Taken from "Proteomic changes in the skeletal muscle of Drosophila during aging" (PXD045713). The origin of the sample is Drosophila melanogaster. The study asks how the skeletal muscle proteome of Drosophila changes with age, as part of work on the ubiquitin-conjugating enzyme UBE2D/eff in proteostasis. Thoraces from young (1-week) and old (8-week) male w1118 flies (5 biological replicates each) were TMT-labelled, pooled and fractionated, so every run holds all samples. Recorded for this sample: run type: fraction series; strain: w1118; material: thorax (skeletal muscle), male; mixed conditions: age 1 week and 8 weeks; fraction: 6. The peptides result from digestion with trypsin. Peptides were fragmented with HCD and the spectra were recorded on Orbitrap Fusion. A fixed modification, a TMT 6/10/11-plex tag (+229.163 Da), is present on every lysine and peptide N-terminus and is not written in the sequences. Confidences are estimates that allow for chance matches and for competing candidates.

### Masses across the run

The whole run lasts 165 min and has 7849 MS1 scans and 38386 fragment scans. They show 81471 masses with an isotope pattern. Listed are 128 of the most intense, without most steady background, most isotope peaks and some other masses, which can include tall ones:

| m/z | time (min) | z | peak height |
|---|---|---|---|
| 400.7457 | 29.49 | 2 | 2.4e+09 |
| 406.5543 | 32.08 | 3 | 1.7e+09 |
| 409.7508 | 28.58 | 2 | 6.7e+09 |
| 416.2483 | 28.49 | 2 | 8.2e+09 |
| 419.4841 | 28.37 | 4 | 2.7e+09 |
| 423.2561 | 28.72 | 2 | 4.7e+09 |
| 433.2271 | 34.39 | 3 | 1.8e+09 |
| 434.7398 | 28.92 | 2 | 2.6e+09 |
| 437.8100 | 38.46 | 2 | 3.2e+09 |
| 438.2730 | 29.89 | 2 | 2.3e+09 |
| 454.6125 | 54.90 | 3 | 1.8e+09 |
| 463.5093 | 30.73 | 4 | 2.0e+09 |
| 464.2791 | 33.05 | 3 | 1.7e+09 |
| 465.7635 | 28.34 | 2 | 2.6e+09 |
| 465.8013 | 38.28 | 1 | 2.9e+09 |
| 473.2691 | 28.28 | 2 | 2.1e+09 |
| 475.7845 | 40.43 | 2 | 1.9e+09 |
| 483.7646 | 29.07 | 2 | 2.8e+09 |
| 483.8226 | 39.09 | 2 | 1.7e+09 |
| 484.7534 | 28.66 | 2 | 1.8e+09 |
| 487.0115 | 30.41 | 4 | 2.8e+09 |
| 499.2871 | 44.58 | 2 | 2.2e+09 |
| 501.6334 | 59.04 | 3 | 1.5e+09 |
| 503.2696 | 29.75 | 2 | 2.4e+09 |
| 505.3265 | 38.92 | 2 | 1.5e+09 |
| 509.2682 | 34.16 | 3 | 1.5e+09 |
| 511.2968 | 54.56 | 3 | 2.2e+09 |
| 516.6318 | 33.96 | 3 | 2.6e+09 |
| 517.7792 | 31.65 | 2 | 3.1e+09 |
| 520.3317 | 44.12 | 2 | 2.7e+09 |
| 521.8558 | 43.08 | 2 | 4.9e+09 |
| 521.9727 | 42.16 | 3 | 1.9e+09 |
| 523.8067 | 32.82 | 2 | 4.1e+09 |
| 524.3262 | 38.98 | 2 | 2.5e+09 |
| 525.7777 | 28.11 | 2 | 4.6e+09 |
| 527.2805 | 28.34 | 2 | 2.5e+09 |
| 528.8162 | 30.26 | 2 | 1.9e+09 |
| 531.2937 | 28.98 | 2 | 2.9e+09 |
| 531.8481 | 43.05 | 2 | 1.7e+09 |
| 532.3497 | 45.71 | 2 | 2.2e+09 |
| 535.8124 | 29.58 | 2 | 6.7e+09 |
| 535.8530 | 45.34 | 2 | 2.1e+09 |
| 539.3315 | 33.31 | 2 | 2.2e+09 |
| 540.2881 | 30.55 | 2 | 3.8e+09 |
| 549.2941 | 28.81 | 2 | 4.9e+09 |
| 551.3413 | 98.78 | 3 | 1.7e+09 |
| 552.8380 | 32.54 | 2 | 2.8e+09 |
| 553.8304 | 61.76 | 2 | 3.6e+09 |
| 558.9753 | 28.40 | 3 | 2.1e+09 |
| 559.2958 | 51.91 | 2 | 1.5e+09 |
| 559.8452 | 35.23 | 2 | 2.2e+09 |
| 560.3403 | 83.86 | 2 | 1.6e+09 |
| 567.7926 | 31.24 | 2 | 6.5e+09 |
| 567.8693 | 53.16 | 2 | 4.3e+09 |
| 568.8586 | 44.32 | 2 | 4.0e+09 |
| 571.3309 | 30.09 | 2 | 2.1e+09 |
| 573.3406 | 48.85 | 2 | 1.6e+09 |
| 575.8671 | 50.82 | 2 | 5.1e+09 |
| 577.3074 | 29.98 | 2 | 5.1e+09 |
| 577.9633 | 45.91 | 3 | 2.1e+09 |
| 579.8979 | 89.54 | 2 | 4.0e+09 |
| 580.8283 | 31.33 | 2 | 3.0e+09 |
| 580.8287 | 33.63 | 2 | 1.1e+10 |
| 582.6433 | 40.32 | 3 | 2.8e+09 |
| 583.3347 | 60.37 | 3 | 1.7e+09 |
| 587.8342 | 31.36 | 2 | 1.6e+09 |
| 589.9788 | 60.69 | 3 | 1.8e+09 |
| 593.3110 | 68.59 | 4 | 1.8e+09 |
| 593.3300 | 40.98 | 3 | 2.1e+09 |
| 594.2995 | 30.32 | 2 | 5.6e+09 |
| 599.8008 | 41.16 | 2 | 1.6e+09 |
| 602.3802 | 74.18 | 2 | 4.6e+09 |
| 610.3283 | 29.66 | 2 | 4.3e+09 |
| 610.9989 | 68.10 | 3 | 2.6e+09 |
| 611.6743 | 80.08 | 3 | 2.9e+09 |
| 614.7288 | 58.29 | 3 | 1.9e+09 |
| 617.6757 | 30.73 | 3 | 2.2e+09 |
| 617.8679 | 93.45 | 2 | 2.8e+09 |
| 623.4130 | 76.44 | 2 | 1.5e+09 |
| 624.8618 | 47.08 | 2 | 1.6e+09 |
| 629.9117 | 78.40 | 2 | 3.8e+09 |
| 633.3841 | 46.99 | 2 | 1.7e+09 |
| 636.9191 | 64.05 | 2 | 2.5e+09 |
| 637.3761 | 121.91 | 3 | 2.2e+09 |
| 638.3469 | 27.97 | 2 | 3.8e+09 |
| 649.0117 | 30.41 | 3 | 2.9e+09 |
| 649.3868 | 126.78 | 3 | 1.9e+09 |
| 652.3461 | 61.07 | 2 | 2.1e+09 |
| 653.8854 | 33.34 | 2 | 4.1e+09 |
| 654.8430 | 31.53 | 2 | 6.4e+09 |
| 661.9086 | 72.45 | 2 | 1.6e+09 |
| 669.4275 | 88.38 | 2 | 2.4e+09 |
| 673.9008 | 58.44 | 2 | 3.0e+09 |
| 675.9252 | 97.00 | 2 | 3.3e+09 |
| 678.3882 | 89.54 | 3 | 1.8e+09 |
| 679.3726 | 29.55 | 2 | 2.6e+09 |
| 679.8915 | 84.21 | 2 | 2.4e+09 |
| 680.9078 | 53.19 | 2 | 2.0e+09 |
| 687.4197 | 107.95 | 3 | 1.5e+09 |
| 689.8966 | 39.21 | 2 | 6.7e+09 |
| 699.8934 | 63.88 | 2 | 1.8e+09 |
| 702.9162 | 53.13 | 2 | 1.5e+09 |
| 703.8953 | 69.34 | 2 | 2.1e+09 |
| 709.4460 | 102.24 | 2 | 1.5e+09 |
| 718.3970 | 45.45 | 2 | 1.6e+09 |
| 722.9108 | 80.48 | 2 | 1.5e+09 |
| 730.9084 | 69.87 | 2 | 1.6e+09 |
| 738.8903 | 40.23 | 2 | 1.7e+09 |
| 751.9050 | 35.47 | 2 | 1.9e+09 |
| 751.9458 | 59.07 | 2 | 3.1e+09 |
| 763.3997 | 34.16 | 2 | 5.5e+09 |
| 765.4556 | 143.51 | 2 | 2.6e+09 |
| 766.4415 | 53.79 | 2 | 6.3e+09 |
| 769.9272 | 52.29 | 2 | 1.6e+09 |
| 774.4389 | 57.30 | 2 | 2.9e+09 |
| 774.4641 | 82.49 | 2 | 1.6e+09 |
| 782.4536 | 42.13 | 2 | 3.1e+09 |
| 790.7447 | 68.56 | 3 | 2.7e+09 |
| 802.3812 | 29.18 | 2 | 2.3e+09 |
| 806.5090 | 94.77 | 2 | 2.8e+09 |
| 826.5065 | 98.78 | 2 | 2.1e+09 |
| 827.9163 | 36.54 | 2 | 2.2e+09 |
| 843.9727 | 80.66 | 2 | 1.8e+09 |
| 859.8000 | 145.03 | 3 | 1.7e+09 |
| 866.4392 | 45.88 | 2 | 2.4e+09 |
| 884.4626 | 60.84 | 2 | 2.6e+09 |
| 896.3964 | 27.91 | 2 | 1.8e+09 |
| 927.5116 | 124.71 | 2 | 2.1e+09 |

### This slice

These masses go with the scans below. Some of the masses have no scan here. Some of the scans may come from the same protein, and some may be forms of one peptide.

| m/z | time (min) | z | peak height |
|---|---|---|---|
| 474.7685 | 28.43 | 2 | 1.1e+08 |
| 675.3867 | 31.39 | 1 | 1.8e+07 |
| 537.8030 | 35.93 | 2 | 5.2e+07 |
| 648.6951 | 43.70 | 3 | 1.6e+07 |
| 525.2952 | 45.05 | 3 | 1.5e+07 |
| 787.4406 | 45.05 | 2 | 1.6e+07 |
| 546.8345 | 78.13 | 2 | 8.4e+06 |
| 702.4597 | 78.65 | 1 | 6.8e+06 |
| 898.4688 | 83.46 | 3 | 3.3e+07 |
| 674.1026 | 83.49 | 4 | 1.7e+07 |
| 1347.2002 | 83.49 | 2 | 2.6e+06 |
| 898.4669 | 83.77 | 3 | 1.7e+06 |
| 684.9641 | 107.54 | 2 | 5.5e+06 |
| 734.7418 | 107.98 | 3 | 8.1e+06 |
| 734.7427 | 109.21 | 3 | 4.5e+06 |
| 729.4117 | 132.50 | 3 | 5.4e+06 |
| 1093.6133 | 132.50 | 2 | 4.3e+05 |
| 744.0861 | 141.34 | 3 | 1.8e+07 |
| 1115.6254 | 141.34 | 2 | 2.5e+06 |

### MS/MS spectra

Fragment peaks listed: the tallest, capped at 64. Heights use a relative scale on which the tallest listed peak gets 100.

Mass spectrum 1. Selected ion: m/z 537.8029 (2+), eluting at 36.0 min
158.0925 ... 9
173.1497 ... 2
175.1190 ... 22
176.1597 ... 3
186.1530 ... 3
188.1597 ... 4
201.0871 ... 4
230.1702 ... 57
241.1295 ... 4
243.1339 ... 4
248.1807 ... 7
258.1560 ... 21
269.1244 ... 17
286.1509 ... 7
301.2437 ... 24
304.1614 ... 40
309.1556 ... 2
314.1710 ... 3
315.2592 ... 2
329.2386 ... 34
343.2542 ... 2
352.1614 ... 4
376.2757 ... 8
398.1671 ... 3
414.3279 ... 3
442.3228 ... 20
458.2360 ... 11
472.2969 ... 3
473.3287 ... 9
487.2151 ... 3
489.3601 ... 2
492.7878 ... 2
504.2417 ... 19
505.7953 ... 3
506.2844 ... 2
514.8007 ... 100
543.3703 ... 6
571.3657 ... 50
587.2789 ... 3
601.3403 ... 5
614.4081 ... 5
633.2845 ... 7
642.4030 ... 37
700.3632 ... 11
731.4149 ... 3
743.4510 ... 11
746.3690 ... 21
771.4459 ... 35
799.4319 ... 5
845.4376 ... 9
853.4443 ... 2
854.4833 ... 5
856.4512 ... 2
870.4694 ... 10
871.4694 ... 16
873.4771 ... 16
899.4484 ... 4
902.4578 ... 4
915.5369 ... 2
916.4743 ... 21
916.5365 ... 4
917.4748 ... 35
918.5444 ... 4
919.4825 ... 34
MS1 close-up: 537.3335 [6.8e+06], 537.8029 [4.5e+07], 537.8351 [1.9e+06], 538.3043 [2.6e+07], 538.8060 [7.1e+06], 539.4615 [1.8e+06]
What it could be:
  VIEAEER (0.99)
From: Uncharacterized protein CG43867 (CG43867, Q9W5D0)
Ion assignments:
158.0925  y_1-17
175.1190  y_1
201.0871  EA internal
230.1702  tag ion
243.1339  IE internal
286.1509  y_2-18
301.2437  a_1
304.1614  y_2
314.1710  IEA internal
329.2386  b_1
414.3279  a_2
442.3228  b_2
487.2151  y_4-17
504.2417  y_4
543.3703  a_3
571.3657  b_3
614.4081  a_4
633.2845  y_5
642.4030  b_4
743.4510  a_5
746.3690  y_6
771.4459  b_5

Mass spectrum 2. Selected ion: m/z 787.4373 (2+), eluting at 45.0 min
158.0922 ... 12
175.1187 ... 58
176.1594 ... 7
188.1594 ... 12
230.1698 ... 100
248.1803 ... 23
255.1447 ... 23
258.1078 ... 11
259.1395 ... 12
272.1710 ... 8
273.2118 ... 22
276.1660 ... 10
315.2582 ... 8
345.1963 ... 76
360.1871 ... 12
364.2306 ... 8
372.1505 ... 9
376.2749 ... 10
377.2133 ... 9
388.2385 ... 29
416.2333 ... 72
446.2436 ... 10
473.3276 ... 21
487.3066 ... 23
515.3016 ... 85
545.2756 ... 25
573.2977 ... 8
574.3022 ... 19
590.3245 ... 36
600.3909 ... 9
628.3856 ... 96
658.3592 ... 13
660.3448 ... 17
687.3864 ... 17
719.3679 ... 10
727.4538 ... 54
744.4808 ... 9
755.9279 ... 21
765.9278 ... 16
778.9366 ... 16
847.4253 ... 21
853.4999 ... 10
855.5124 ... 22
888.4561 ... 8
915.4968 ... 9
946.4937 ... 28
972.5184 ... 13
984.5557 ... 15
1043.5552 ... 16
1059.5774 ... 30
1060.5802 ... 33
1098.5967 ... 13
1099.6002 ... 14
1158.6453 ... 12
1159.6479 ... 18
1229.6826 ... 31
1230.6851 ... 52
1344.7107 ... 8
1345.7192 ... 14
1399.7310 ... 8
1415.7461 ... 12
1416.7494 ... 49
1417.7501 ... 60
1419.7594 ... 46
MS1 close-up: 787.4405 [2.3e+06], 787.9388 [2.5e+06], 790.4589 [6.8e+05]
What it could be:
  DAVLVQENVTTR (0.99)
From: Uncharacterized protein, isoform D (Dmel\CG31974, M9PDQ9)
Ion assignments:
158.0922  y_1-17
175.1187  y_1
230.1698  tag ion
258.1078  QE internal
259.1395  y_2-17
276.1660  y_2
345.1963  b_1
360.1871  y_6^2
372.1505  QEN internal
377.2133  y_3
388.2385  a_2
416.2333  b_2
487.3066  a_3
515.3016  b_3
573.2977  y_5-17
590.3245  y_5
600.3909  a_4
628.3856  b_4
719.3679  y_6
727.4538  b_5
847.4253  y_7
855.5124  b_6
946.4937  y_8
984.5557  b_7
1059.5774  y_9
1060.5802  y_9 iso1
1098.5967  b_8
1099.6002  b_8 iso1
1158.6453  y_10
1229.6826  y_11
Probably co-isolated: SEQLVEGAPYPR/2 at m/z 787.92, with y_2 272.1710, b_2 446.2436, b_3 574.3022, y_6 660.3448, b_4 687.3864, y_8 888.4561, b_6 915.4968, b_7 972.5184, b_8 1043.5552

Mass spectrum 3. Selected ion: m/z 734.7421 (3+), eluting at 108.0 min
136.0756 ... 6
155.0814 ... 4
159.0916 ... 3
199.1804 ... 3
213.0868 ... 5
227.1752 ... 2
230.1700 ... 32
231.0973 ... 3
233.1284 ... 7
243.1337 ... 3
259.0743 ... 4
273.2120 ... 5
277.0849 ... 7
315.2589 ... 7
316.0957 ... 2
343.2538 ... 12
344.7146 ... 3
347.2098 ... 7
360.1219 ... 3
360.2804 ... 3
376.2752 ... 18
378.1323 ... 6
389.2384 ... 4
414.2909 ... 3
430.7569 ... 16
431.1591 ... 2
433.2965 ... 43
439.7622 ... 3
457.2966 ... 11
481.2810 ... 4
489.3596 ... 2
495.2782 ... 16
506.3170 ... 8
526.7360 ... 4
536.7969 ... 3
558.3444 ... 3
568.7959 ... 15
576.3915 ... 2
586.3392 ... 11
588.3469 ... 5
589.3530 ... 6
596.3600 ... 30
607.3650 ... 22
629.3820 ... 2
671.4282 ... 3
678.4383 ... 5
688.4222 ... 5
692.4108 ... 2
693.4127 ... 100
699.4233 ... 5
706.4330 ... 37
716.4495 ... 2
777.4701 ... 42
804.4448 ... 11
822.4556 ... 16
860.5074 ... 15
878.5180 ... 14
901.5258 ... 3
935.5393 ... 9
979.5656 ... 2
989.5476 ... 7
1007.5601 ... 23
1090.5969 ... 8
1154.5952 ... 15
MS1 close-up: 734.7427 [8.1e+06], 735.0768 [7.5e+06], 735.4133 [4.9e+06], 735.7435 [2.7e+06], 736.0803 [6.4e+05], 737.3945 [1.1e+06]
What it could be:
  LYTVATEM[Oxidation]ILEPYGK (0.99)
From: Probable pseudouridine-5'-phosphatase (Gs1l, Q94529)
Ion assignments:
136.0756  immonium Y
199.1804  IL-28 internal
213.0868  TE-18 internal
227.1752  IL internal
230.1700  tag ion
231.0973  TE internal
243.1337  LE internal
259.0743  EM[Oxidation]-18 internal
277.0849  EM[Oxidation] internal
315.2589  a_1
343.2538  b_1
347.2098  y_4^2
360.1219  TEM[Oxidation]-18 internal
376.2752  y_1
378.1323  TEM[Oxidation] internal
433.2965  y_2
506.3170  b_2
589.3530  b_3-18
596.3600  y_3
607.3650  b_3
678.4383  a_4
688.4222  b_4-18
693.4127  y_4
706.4330  b_4
777.4701  b_5
804.4448  y_5-18
822.4556  y_5
860.5074  b_6-18
878.5180  b_6
935.5393  y_6
979.5656  a_7
989.5476  b_7-18
1007.5601  b_7
1090.5969  b_8-64
1154.5952  b_8

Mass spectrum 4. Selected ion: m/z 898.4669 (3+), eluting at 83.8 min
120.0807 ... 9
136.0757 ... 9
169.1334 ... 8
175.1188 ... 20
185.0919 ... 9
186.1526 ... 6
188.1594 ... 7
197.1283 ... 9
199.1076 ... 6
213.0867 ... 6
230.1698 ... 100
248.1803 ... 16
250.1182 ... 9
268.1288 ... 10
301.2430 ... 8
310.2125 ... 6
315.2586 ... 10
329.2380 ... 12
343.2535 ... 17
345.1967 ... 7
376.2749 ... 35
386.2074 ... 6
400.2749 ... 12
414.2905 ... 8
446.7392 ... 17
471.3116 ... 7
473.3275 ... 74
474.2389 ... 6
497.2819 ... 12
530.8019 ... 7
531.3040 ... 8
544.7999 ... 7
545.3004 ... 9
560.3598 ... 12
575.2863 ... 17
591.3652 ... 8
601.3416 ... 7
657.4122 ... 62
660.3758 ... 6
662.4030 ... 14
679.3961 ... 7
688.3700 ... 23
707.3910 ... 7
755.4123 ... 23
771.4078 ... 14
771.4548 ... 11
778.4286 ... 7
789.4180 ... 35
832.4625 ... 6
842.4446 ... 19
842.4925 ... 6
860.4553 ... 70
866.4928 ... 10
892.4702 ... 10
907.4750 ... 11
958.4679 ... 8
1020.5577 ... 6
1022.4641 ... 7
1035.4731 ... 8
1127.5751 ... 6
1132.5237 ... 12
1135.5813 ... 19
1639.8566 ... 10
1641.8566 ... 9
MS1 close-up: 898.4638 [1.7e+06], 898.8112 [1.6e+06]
What it could be:
  DETITAPTSLTTEDFANPSPK (0.99)
From: NADH dehydrogenase [ubiquinone] 1 beta subcomplex subunit 11, mitochondrial (NP15.6, Q9V3L7)
Ion assignments:
120.0807  immonium F
185.0919  PS internal
199.1076  PT internal
230.1698  tag ion
345.1967  b_1
376.2749  y_1
473.3275  y_2
474.2389  b_2
560.3598  y_3
575.2863  b_3
657.4122  y_4
660.3758  a_4
688.3700  b_4
771.4078  b_5-18
771.4548  y_5
789.4180  b_5
832.4625  a_6
842.4446  b_6-18
842.4925  y_6
860.4553  b_6
892.4702  p-18^3
1127.5751  b_9-18

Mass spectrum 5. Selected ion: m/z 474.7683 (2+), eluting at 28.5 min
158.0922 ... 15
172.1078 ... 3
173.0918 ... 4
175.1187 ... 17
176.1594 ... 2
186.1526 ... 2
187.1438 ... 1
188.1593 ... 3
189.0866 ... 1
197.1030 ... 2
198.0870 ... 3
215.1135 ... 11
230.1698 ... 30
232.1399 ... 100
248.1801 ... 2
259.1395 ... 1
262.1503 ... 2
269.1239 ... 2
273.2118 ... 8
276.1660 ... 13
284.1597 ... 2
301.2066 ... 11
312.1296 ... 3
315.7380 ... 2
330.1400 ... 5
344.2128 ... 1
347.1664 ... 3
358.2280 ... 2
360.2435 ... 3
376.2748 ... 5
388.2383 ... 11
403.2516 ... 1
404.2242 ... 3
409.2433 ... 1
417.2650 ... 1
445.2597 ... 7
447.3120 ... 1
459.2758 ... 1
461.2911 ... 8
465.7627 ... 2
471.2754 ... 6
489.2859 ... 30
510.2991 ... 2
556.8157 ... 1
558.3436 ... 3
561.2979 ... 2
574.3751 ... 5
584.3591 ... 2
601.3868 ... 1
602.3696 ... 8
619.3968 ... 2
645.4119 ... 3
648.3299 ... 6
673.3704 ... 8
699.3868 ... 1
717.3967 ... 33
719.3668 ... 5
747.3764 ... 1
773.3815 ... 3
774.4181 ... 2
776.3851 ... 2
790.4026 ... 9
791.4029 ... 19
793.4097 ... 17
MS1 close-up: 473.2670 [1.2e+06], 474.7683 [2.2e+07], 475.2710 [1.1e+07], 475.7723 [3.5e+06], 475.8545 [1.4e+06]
What it could be:
  ASTIDGR (0.99)
From: Chloride intracellular channel Clic (Clic, Q9VY78)
Ion assignments:
158.0922  y_1-17
175.1187  y_1
189.0866  ST internal
215.1135  y_2-17
230.1698  tag ion
232.1399  y_2
273.2118  a_1
301.2066  b_1
330.1400  y_3-17
347.1664  y_3
360.2435  a_2
388.2383  b_2
461.2911  a_3
465.7627  p-18^2
471.2754  b_3-18
489.2859  b_3
561.2979  y_5
574.3751  a_4
584.3591  b_4-18
602.3696  b_4
648.3299  y_6
699.3868  b_5-18
717.3967  b_5
774.4181  b_6

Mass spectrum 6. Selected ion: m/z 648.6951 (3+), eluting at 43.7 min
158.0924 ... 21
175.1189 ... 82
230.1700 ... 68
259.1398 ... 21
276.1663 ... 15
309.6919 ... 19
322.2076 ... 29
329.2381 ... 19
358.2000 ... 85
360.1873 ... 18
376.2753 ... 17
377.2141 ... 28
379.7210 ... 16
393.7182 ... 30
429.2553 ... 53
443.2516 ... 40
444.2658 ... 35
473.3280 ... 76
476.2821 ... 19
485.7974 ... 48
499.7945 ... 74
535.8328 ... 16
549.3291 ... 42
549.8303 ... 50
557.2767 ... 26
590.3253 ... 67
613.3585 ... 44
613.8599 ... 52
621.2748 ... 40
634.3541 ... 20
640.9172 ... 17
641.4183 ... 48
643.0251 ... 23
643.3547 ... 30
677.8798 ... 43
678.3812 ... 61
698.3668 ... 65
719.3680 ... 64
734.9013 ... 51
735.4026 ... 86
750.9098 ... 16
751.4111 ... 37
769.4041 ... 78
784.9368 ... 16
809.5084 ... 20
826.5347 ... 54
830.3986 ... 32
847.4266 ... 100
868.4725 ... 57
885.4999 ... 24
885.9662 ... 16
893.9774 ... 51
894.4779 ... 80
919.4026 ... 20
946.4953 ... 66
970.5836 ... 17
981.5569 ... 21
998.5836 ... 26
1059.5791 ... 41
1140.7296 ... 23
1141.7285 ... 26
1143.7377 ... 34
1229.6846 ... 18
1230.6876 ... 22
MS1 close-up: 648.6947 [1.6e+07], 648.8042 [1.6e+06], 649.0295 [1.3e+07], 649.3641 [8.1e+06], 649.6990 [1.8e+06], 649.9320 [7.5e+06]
Compared with scan 2, this peptide measures about 370.20 Da heavier. Shared peaks include scan 2's y_3, y_5, y_6, y_6^2, y_7, y_8, y_9 and y_11. Moved by the same mass: that scan's b_3 to 885.4999 (b_6 here), b_4 to 998.5836 (b_7 here).
What it could be:
  VDRDAVLVQENVTTR (0.99)
From: Uncharacterized protein, isoform D (Dmel\CG31974, M9PDQ9)
Ion assignments:
158.0924  y_1-17
175.1189  y_1
230.1700  tag ion
259.1398  y_2-17
276.1663  y_2
329.2381  b_1
358.2000  b_4^2
360.1873  y_6^2
377.2141  y_3
393.7182  b_5^2
443.2516  b_6^2
444.2658  b_2
476.2821  y_4
499.7945  b_7^2
549.3291  b_8^2
549.8303  b_8^2 iso1
590.3253  y_5
613.3585  b_9^2
613.8599  b_9^2 iso1
643.0251  p-17^3
643.3547  p-17^3 iso1
677.8798  b_10^2
678.3812  b_10^2 iso1
698.3668  b_4-17
719.3680  y_6
734.9013  b_11^2
735.4026  b_11^2 iso1
750.9098  y_13^2
769.4041  b_5-17
830.3986  y_7-17
847.4266  y_7
868.4725  b_6-17
885.4999  b_6
946.4953  y_8
970.5836  a_7
981.5569  b_7-17
998.5836  b_7
1059.5791  y_9
1229.6846  y_11
1230.6876  y_11 iso1

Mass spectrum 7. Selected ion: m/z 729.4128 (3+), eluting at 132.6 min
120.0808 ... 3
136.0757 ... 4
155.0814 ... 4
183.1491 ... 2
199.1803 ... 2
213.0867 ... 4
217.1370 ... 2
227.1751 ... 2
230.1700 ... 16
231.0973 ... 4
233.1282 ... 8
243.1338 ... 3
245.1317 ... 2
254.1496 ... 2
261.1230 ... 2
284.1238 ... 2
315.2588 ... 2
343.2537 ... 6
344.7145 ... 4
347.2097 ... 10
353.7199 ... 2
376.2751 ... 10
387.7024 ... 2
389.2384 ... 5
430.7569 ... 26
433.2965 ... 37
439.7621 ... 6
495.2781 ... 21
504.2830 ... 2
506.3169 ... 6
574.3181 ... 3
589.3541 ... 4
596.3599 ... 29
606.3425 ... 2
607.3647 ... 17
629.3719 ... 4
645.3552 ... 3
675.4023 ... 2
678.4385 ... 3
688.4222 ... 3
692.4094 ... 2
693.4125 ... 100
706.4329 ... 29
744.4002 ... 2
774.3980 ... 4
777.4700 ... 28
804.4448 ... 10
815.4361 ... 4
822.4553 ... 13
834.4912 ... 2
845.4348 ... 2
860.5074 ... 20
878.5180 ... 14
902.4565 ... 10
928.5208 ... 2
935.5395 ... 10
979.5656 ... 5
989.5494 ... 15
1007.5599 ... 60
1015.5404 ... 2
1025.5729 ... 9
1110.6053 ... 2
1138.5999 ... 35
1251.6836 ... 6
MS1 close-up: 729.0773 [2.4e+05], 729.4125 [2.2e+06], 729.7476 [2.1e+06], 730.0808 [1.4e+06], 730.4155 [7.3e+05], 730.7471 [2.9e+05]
Against scan 3, this peptide measures about 15.99 Da lighter. Shared peaks include scan 3's b_7, y_1, y_2, y_3, y_4, y_4^2, y_5 and y_6. Shifted by that mass: that scan's b_8 to 1138.5999.
What it could be:
  LYTVATEMILEPYGK (0.99)
From: Probable pseudouridine-5'-phosphatase (Gs1l, Q94529)
Ion assignments:
136.0757  immonium Y
199.1803  IL-28 internal
213.0867  TE-18 internal
217.1370  MI-28 internal
227.1751  IL internal
230.1700  tag ion
231.0973  TE internal
233.1282  PY-28 internal
243.1338  LE internal
245.1317  MI internal
261.1230  PY internal
315.2588  a_1
343.2537  b_1
347.2097  y_4^2
376.2751  y_1
433.2965  y_2
506.3169  b_2
589.3541  b_3-18
596.3599  y_3
607.3647  b_3
675.4023  y_4-18
678.4385  a_4
688.4222  b_4-18
693.4125  y_4
706.4329  b_4
777.4700  b_5
804.4448  y_5-18
822.4553  y_5
860.5074  b_6-18
878.5180  b_6
935.5395  y_6
979.5656  a_7
989.5494  b_7-18
1007.5599  b_7
1110.6053  a_8
1138.5999  b_8
1251.6836  b_9

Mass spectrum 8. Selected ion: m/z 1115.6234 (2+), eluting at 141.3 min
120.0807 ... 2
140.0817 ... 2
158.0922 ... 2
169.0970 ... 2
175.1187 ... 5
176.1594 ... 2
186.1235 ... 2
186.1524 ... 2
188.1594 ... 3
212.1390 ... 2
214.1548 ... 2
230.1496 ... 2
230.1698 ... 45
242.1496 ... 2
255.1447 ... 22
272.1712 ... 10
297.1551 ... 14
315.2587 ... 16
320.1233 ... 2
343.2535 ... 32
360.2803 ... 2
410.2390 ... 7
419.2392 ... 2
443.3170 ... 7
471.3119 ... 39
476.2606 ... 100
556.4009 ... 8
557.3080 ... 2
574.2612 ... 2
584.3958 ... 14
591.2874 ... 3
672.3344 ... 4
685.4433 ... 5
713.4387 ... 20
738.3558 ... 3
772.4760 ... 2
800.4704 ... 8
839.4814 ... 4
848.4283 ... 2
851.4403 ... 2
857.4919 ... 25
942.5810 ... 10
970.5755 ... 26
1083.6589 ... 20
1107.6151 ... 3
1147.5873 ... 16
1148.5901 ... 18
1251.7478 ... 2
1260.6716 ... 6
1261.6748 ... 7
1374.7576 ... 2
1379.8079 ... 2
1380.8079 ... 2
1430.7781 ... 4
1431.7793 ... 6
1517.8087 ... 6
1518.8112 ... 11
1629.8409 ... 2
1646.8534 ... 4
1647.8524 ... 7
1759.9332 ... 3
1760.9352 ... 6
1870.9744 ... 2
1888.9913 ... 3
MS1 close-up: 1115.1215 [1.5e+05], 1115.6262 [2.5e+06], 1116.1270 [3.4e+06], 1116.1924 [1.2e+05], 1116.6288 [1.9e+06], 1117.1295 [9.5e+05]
What it could be:
  LQLESGILPAQIFDGFPR (0.99)
From: Uncharacterized protein, isoform D (Dmel\CG31974, M9PDQ9)
Ion assignments:
120.0807  immonium F
158.0922  y_1-17
169.0970  PA internal
175.1187  y_1
214.1548  QL-28 internal
230.1698  tag ion
242.1496  QL internal
255.1447  y_2-17
272.1712  y_2
297.1551  PAQ internal
315.2587  a_1
320.1233  FDG internal
343.2535  b_1
410.2390  LPAQ internal
419.2392  y_3
443.3170  a_2
471.3119  b_2
476.2606  y_4
556.4009  a_3
557.3080  PAQIF internal
574.2612  y_5-17
584.3958  b_3
591.2874  y_5
672.3344  PAQIFD internal
685.4433  a_4
713.4387  b_4
738.3558  y_6
772.4760  a_5
800.4704  b_5
839.4814  b_6-18
851.4403  y_7
857.4919  b_6
942.5810  a_7
970.5755  b_7
1083.6589  b_8
1147.5873  y_10
1148.5901  y_10 iso1
1251.7478  b_10
1260.6716  y_11
1261.6748  y_11 iso1
1379.8079  b_11
1380.8079  b_11 iso1
1430.7781  y_13
1431.7793  y_13 iso1
1517.8087  y_14
1518.8112  y_14 iso1
1646.8534  y_15
1647.8524  y_15 iso1
1759.9332  y_16
1760.9352  y_16 iso1
1870.9744  y_17-17

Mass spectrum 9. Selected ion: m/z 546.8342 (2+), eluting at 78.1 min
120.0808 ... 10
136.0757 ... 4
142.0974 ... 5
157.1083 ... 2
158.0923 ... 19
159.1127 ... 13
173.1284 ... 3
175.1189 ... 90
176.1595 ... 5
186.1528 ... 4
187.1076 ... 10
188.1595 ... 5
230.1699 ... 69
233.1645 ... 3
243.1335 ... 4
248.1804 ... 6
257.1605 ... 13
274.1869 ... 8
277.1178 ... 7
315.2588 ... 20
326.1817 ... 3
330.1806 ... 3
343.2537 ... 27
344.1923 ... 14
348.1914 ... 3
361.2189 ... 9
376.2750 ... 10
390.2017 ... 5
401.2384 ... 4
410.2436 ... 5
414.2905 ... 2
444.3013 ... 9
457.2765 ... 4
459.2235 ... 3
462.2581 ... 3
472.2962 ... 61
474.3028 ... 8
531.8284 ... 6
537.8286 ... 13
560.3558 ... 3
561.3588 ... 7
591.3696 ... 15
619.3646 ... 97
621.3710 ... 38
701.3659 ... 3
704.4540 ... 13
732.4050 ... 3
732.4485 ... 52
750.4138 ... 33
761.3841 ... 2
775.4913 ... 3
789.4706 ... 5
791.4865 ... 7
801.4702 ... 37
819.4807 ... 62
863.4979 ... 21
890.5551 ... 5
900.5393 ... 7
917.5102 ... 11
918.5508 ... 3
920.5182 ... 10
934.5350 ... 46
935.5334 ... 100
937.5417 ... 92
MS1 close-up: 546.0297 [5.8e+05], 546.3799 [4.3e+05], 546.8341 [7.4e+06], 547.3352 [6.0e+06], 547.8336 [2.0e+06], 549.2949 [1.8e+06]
What it could be:
  LEFISVR (0.50)
  IEFLSVR (0.50)
From: Male-specific transcript 36Fa (Mst36Fa, Q8INX4)
Ion assignments (top candidate):
120.0808  immonium F
157.1083  y_1-18
158.0923  y_1-17
159.1127  SV-28 internal
175.1189  y_1
187.1076  SV internal
230.1699  tag ion
257.1605  y_2-17
274.1869  y_2
277.1178  EF internal
315.2588  a_1
330.1806  FIS-18 internal
343.2537  b_1
344.1923  y_3-17
348.1914  FIS internal
361.2189  y_3
390.2017  EFI internal
444.3013  a_2
457.2765  y_4-17
472.2962  b_2
474.3028  y_4
537.8286  p-18^2
591.3696  a_3
619.3646  b_3
621.3710  y_5
704.4540  a_4
732.4050  y_6-18
732.4485  b_4
750.4138  y_6
791.4865  a_5
801.4702  b_5-18
819.4807  b_5
890.5551  a_6
900.5393  b_6-18
918.5508  b_6

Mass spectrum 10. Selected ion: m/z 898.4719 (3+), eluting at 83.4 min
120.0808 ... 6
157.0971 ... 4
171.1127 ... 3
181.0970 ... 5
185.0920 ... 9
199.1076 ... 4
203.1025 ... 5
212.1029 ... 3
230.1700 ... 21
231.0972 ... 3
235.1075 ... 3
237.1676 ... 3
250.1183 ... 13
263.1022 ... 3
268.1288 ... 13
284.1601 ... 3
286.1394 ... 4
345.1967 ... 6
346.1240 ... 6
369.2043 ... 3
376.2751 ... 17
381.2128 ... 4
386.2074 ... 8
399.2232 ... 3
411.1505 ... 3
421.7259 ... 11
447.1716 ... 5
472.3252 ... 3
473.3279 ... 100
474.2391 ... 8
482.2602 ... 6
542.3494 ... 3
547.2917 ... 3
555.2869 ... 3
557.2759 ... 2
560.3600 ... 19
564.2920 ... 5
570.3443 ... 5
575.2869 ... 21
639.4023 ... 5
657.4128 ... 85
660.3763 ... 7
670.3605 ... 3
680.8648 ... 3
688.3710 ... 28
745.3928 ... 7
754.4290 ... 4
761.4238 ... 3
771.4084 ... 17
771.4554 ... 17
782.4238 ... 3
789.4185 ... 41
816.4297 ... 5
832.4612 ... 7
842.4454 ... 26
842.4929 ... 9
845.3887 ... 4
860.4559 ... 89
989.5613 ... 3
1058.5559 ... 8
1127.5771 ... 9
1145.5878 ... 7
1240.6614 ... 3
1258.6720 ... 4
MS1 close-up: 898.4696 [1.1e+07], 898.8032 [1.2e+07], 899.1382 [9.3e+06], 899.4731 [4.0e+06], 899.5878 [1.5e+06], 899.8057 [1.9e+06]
The same precursor as scan 4 and at about the same time. Shared peaks include that scan's b_5, b_6, y_1, y_2, y_3, y_4, y_5 and y_6.
What it could be:
  DETITAPTSLTTEDFANPSPK (0.99)
From: NADH dehydrogenase [ubiquinone] 1 beta subcomplex subunit 11, mitochondrial (NP15.6, Q9V3L7)
Ion assignments:
120.0808  immonium F
157.0971  PS-28 internal
171.1127  PT-28 internal
181.0970  PT-18 internal
185.0920  PS internal
199.1076  PT internal
203.1025  TT internal
212.1029  NP internal
230.1700  tag ion
231.0972  ET internal
235.1075  DF-28 internal
237.1676  y_2^2
263.1022  DF internal
268.1288  PTS-18 internal
286.1394  PTS internal
345.1967  b_1
346.1240  TED internal
376.2751  y_1
399.2232  PTSL internal
447.1716  TTED internal
473.3279  y_2
474.2391  b_2
542.3494  y_3-18
547.2917  a_3
557.2759  b_3-18
560.3600  y_3
575.2869  b_3
639.4023  y_4-18
657.4128  y_4
660.3763  a_4
670.3605  b_4-18
688.3710  b_4
754.4290  y_5-17
761.4238  a_5
771.4084  b_5-18
771.4554  y_5
789.4185  b_5
832.4612  a_6
842.4454  b_6-18
842.4929  y_6
860.4559  b_6
989.5613  y_7
1058.5559  b_8
1127.5771  b_9-18
1145.5878  b_9
1240.6614  b_10-18
1258.6720  b_10

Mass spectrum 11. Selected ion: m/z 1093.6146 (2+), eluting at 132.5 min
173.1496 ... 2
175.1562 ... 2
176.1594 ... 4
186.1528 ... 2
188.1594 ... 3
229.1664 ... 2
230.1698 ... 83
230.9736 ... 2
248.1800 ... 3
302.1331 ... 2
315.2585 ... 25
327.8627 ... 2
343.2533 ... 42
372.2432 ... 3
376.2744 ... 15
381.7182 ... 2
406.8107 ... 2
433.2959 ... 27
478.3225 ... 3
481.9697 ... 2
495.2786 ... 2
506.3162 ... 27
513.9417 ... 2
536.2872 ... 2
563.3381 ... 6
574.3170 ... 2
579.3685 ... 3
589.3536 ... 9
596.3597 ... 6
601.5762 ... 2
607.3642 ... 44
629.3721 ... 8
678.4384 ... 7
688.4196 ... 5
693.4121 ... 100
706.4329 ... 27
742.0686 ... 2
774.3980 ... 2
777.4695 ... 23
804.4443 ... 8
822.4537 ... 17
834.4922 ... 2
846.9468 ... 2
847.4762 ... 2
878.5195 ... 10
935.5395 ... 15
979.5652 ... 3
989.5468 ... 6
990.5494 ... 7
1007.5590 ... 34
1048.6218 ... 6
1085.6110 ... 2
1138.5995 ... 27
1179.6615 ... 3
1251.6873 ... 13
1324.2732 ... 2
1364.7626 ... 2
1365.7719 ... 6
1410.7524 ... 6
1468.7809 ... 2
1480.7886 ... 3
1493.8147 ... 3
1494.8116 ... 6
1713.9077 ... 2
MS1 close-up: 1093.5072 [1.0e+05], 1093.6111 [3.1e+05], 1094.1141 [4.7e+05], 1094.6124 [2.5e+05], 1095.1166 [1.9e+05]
The same neutral mass as scan 7, in a different charge state and at about the same time. Shared peaks include scan 7's b_8, b_9, y_1, y_2, y_3, y_4, y_5 and y_6.
What it could be:
  LYTVATEMILEPYGK (0.99)
From: Probable pseudouridine-5'-phosphatase (Gs1l, Q94529)
Ion assignments:
230.1698  tag ion
302.1331  ATE internal
315.2585  a_1
343.2533  b_1
376.2744  y_1
433.2959  y_2
478.3225  a_2
506.3162  b_2
579.3685  a_3
589.3536  b_3-18
596.3597  y_3
607.3642  b_3
678.4384  a_4
688.4196  b_4-18
693.4121  y_4
706.4329  b_4
777.4695  b_5
804.4443  y_5-18
822.4537  y_5
878.5195  b_6
935.5395  y_6
979.5652  a_7
989.5468  b_7-18
990.5494  b_7-18 iso1
1007.5590  b_7
1048.6218  y_7
1138.5995  b_8
1179.6615  y_8
1251.6873  b_9
1364.7626  b_10
1480.7886  y_11
1493.8147  b_11

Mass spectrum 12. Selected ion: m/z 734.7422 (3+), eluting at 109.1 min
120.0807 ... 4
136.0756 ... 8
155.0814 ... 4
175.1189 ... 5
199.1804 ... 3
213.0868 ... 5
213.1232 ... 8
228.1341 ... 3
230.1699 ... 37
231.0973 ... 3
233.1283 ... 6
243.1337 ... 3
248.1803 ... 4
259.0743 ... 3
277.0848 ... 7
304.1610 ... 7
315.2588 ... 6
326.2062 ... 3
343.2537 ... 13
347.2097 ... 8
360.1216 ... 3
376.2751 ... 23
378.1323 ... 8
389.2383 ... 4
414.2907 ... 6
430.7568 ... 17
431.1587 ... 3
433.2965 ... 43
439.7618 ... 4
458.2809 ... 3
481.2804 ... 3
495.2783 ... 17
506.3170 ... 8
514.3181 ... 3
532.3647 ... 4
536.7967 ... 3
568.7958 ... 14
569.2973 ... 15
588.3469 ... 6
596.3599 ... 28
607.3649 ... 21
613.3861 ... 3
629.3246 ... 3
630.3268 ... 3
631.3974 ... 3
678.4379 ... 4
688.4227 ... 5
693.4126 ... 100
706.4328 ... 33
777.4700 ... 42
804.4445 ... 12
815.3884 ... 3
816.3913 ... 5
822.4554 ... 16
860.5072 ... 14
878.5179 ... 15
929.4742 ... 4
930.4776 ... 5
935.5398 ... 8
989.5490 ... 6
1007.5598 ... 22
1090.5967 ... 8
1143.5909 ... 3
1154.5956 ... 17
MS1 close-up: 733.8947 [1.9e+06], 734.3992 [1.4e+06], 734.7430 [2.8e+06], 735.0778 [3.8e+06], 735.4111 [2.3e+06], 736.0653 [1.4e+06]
The same precursor as scan 3. Shared peaks include scan 3's b_8, y_1, y_2, y_3, y_4, y_4^2, y_5 and y_6.
What it could be:
  LYTVATEM[Oxidation]ILEPYGK (0.99)
From: Probable pseudouridine-5'-phosphatase (Gs1l, Q94529)
Ion assignments:
136.0756  immonium Y
213.0868  TE-18 internal
230.1699  tag ion
231.0973  TE internal
243.1337  LE internal
259.0743  EM[Oxidation]-18 internal
277.0848  EM[Oxidation] internal
315.2588  a_1
343.2537  b_1
347.2097  y_4^2
360.1216  TEM[Oxidation]-18 internal
376.2751  y_1
378.1323  TEM[Oxidation] internal
433.2965  y_2
506.3170  b_2
596.3599  y_3
607.3649  b_3
678.4379  a_4
688.4227  b_4-18
693.4126  y_4
706.4328  b_4
777.4700  b_5
804.4445  y_5-18
822.4554  y_5
860.5072  b_6-18
878.5179  b_6
930.4776  y_14^2
935.5398  y_6
989.5490  b_7-18
1007.5598  b_7
1090.5967  b_8-64
1154.5956  b_8

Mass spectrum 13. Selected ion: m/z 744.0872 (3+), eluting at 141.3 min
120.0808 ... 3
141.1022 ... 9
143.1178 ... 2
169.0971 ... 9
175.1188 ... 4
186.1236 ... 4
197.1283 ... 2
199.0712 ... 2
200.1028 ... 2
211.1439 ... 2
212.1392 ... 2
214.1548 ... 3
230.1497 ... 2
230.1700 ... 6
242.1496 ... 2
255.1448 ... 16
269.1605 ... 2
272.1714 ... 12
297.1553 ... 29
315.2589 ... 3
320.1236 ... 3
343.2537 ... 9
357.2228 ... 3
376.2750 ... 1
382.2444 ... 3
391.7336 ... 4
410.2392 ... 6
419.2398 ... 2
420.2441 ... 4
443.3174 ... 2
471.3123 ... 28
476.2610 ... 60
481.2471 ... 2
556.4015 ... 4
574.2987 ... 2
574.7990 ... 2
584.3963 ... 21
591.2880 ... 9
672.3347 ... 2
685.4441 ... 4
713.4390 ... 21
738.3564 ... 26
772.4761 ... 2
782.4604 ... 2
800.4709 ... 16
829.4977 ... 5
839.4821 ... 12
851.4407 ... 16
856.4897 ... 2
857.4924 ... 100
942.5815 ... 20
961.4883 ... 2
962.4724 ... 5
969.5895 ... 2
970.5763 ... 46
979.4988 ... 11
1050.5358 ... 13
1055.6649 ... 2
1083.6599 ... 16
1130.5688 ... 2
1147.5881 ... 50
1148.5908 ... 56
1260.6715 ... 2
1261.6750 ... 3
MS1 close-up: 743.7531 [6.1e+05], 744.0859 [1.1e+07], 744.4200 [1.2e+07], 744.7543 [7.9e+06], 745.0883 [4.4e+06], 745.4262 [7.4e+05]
The same neutral mass as scan 8, in a different charge state and at about the same time. Shared peaks include scan 8's y_2, y_3, y_4, y_5, y_6, y_7, y_10 and y_11.
What it could be:
  LQLESGILPAQIFDGFPR (0.99)
From: Uncharacterized protein, isoform D (Dmel\CG31974, M9PDQ9)
Ion assignments:
120.0808  immonium F
141.1022  PA-28 internal
169.0971  PA internal
175.1188  y_1
200.1028  AQ internal
211.1439  LP internal
214.1548  QL-28 internal
230.1700  tag ion
242.1496  QL internal
255.1448  y_2-17
272.1714  y_2
297.1553  PAQ internal
315.2589  a_1
320.1236  FDG internal
343.2537  b_1
410.2392  LPAQ internal
419.2398  y_3
443.3174  a_2
471.3123  b_2
476.2610  y_4
481.2471  y_8-18^2
556.4015  a_3
574.2987  y_10^2
574.7990  y_10^2 iso1
584.3963  b_3
591.2880  y_5
672.3347  PAQIFD internal
685.4441  a_4
713.4390  b_4
738.3564  y_6
772.4761  a_5
782.4604  b_5-18
800.4709  b_5
829.4977  a_6
839.4821  b_6-18
851.4407  y_7
857.4924  b_6
942.5815  a_7
961.4883  y_8-18
962.4724  y_8-17
970.5763  b_7
979.4988  y_8
1050.5358  y_9
1055.6649  a_8
1083.6599  b_8
1130.5688  y_10-17
1147.5881  y_10
1148.5908  y_10 iso1
1260.6715  y_11
1261.6750  y_11 iso1

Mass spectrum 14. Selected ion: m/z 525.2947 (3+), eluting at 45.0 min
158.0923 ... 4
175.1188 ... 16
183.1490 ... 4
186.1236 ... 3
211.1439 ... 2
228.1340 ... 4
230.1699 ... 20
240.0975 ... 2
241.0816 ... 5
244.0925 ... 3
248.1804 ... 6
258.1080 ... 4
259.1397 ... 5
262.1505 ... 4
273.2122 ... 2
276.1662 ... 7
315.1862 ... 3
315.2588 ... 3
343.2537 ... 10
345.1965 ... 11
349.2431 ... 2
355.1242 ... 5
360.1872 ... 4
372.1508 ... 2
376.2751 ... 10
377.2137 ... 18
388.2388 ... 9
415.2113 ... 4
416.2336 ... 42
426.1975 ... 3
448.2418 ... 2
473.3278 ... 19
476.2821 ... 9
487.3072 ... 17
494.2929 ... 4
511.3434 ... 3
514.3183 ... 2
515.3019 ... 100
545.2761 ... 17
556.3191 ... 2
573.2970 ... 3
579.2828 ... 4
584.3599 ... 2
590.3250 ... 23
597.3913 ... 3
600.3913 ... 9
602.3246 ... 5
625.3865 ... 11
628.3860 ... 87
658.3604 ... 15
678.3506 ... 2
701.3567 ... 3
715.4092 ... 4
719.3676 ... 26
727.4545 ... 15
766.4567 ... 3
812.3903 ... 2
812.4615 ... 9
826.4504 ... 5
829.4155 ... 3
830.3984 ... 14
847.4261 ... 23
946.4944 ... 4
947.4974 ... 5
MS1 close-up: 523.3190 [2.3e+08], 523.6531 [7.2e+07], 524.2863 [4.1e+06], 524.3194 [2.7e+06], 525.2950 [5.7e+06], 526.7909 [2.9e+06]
Same neutral mass as scan 2, in a different charge state and at about the same time. The peaks in common include that scan's y_1, y_2, y_3, y_5, y_6, y_6^2, y_7 and y_8.
What it could be:
  DAVLVQENVTTR (0.99)
From: Uncharacterized protein, isoform D (Dmel\CG31974, M9PDQ9)
Ion assignments:
158.0923  y_1-17
175.1188  y_1
228.1340  VQ internal
230.1699  tag ion
240.0975  QE-18 internal
244.0925  EN internal
258.1080  QE internal
259.1397  y_2-17
276.1662  y_2
345.1965  b_1
360.1872  y_6^2
372.1508  QEN internal
377.2137  y_3
388.2388  a_2
415.2113  y_7-18^2
416.2336  b_2
476.2821  y_4
487.3072  a_3
515.3019  b_3
573.2970  y_5-17
590.3250  y_5
600.3913  a_4
628.3860  b_4
701.3567  y_6-18
719.3676  y_6
727.4545  b_5
829.4155  y_7-18
830.3984  y_7-17
847.4261  y_7
946.4944  y_8

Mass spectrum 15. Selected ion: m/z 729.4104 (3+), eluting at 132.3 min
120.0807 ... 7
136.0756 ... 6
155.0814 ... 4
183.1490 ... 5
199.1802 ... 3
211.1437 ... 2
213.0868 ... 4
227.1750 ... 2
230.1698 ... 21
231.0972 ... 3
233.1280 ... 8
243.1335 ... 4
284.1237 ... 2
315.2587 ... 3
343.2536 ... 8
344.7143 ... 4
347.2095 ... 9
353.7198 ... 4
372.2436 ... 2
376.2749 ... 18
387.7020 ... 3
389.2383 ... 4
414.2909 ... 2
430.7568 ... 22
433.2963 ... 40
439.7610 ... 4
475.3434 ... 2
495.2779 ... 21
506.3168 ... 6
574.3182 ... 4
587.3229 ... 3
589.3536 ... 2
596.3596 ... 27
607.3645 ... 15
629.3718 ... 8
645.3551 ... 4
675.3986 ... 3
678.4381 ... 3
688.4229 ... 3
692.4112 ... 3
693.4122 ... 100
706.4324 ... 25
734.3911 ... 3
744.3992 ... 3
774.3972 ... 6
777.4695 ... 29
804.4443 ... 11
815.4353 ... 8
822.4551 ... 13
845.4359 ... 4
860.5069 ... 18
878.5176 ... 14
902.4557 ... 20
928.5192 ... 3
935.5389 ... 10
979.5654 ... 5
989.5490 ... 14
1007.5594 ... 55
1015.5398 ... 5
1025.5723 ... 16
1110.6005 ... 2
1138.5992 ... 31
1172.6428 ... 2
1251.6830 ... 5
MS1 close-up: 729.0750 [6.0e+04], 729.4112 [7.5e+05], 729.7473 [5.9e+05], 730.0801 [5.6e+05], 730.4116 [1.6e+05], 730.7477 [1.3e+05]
The same neutral mass as scan 11, in a different charge state and at about the same time. Shared peaks include scan 11's b_8, b_9, y_1, y_2, y_3, y_4, y_5 and y_6.
What it could be:
  LYTVATEMILEPYGK (0.99)
From: Probable pseudouridine-5'-phosphatase (Gs1l, Q94529)
Ion assignments:
136.0756  immonium Y
199.1802  IL-28 internal
213.0868  TE-18 internal
227.1750  IL internal
230.1698  tag ion
231.0972  TE internal
243.1335  LE internal
315.2587  a_1
343.2536  b_1
347.2095  y_4^2
376.2749  y_1
433.2963  y_2
506.3168  b_2
589.3536  b_3-18
596.3596  y_3
607.3645  b_3
675.3986  y_4-18
678.4381  a_4
688.4229  b_4-18
693.4122  y_4
706.4324  b_4
777.4695  b_5
804.4443  y_5-18
822.4551  y_5
860.5069  b_6-18
878.5176  b_6
935.5389  y_6
979.5654  a_7
989.5490  b_7-18
1007.5594  b_7
1110.6005  a_8
1138.5992  b_8
1251.6830  b_9

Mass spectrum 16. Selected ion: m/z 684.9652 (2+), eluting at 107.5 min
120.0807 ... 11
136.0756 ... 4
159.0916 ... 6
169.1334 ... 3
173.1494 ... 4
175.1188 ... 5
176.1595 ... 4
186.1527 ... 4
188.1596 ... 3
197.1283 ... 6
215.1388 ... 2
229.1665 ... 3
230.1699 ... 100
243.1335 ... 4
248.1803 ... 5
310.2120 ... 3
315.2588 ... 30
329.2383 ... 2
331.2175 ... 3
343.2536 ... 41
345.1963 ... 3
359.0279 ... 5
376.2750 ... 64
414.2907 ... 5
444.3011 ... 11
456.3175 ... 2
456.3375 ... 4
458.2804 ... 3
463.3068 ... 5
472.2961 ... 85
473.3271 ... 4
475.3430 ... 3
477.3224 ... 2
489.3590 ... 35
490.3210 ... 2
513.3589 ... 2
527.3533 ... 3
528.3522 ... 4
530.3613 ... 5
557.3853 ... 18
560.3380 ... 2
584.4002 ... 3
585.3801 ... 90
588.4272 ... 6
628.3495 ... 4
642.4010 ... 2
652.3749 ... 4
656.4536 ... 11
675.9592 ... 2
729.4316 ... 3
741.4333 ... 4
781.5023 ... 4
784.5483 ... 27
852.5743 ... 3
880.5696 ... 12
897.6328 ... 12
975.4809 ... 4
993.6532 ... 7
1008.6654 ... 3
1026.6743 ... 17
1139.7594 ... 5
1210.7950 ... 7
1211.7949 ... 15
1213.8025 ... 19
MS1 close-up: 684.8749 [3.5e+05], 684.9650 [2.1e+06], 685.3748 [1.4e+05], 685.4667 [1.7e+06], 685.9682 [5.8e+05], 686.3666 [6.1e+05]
What it could be:
  LELVPVLK (0.40)
Ion assignments:
169.1334  VP-28 internal
197.1283  VP internal
215.1388  EL-28 internal
230.1699  tag ion
243.1335  EL internal
310.2120  LVP internal
315.2588  a_1
343.2536  b_1
376.2750  y_1
444.3011  a_2
472.2961  b_2
489.3590  y_2
557.3853  a_3
585.3801  b_3
588.4272  y_3
675.9592  p-18^2
781.5023  b_5
784.5483  y_5
852.5743  a_6
880.5696  b_6
897.6328  y_6
993.6532  b_7
1008.6654  y_7-18
1026.6743  y_7

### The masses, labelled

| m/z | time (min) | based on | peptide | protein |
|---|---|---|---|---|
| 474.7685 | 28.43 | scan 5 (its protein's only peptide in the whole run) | ASTIDGR | Clic (rests on one peptide) |
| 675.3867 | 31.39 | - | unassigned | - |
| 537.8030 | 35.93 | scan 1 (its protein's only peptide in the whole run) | VIEAEER | CG43867 (rests on one peptide) |
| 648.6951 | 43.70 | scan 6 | VDRDAVLVQENVTTR | Uncharacterized protein, isoform D (M9PDQ9) |
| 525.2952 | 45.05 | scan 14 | DAVLVQENVTTR | Uncharacterized protein, isoform D (M9PDQ9) |
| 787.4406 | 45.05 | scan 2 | DAVLVQENVTTR | Uncharacterized protein, isoform D (M9PDQ9) |
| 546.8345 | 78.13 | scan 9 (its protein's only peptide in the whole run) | LEFISVR (I or L uncertain) | Mst36Fa (rests on one peptide) |
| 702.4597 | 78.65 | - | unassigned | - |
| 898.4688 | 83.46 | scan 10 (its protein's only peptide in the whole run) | DETITAPTSLTTEDFANPSPK | NP15.6 (rests on one peptide) |
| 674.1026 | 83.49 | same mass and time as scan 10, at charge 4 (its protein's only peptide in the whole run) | DETITAPTSLTTEDFANPSPK | NP15.6 (rests on one peptide) |
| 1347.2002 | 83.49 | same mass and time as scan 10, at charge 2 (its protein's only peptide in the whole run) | DETITAPTSLTTEDFANPSPK | NP15.6 (rests on one peptide) |
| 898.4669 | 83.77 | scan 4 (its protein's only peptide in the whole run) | DETITAPTSLTTEDFANPSPK | NP15.6 (rests on one peptide) |
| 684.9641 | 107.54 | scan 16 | LELVPVLK (only a guess) | - |
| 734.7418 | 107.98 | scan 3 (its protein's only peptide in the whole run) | LYTVATEM[Oxidation]ILEPYGK | Gs1l (rests on one peptide) |
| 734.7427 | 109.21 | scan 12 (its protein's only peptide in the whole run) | LYTVATEM[Oxidation]ILEPYGK | Gs1l (rests on one peptide) |
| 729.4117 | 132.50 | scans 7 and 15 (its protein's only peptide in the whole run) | LYTVATEMILEPYGK | Gs1l (rests on one peptide) |
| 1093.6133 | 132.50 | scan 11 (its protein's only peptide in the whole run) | LYTVATEMILEPYGK | Gs1l (rests on one peptide) |
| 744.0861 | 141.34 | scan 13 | LQLESGILPAQIFDGFPR | Uncharacterized protein, isoform D (M9PDQ9) |
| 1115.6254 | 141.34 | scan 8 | LQLESGILPAQIFDGFPR | Uncharacterized protein, isoform D (M9PDQ9) |

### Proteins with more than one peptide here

- Scans 2, 6, 8, 13 and 14: 3 peptides of Uncharacterized protein, isoform D (Dmel\CG31974, M9PDQ9). These scans cover residues 101-118 and 133-147 of its 416 residues.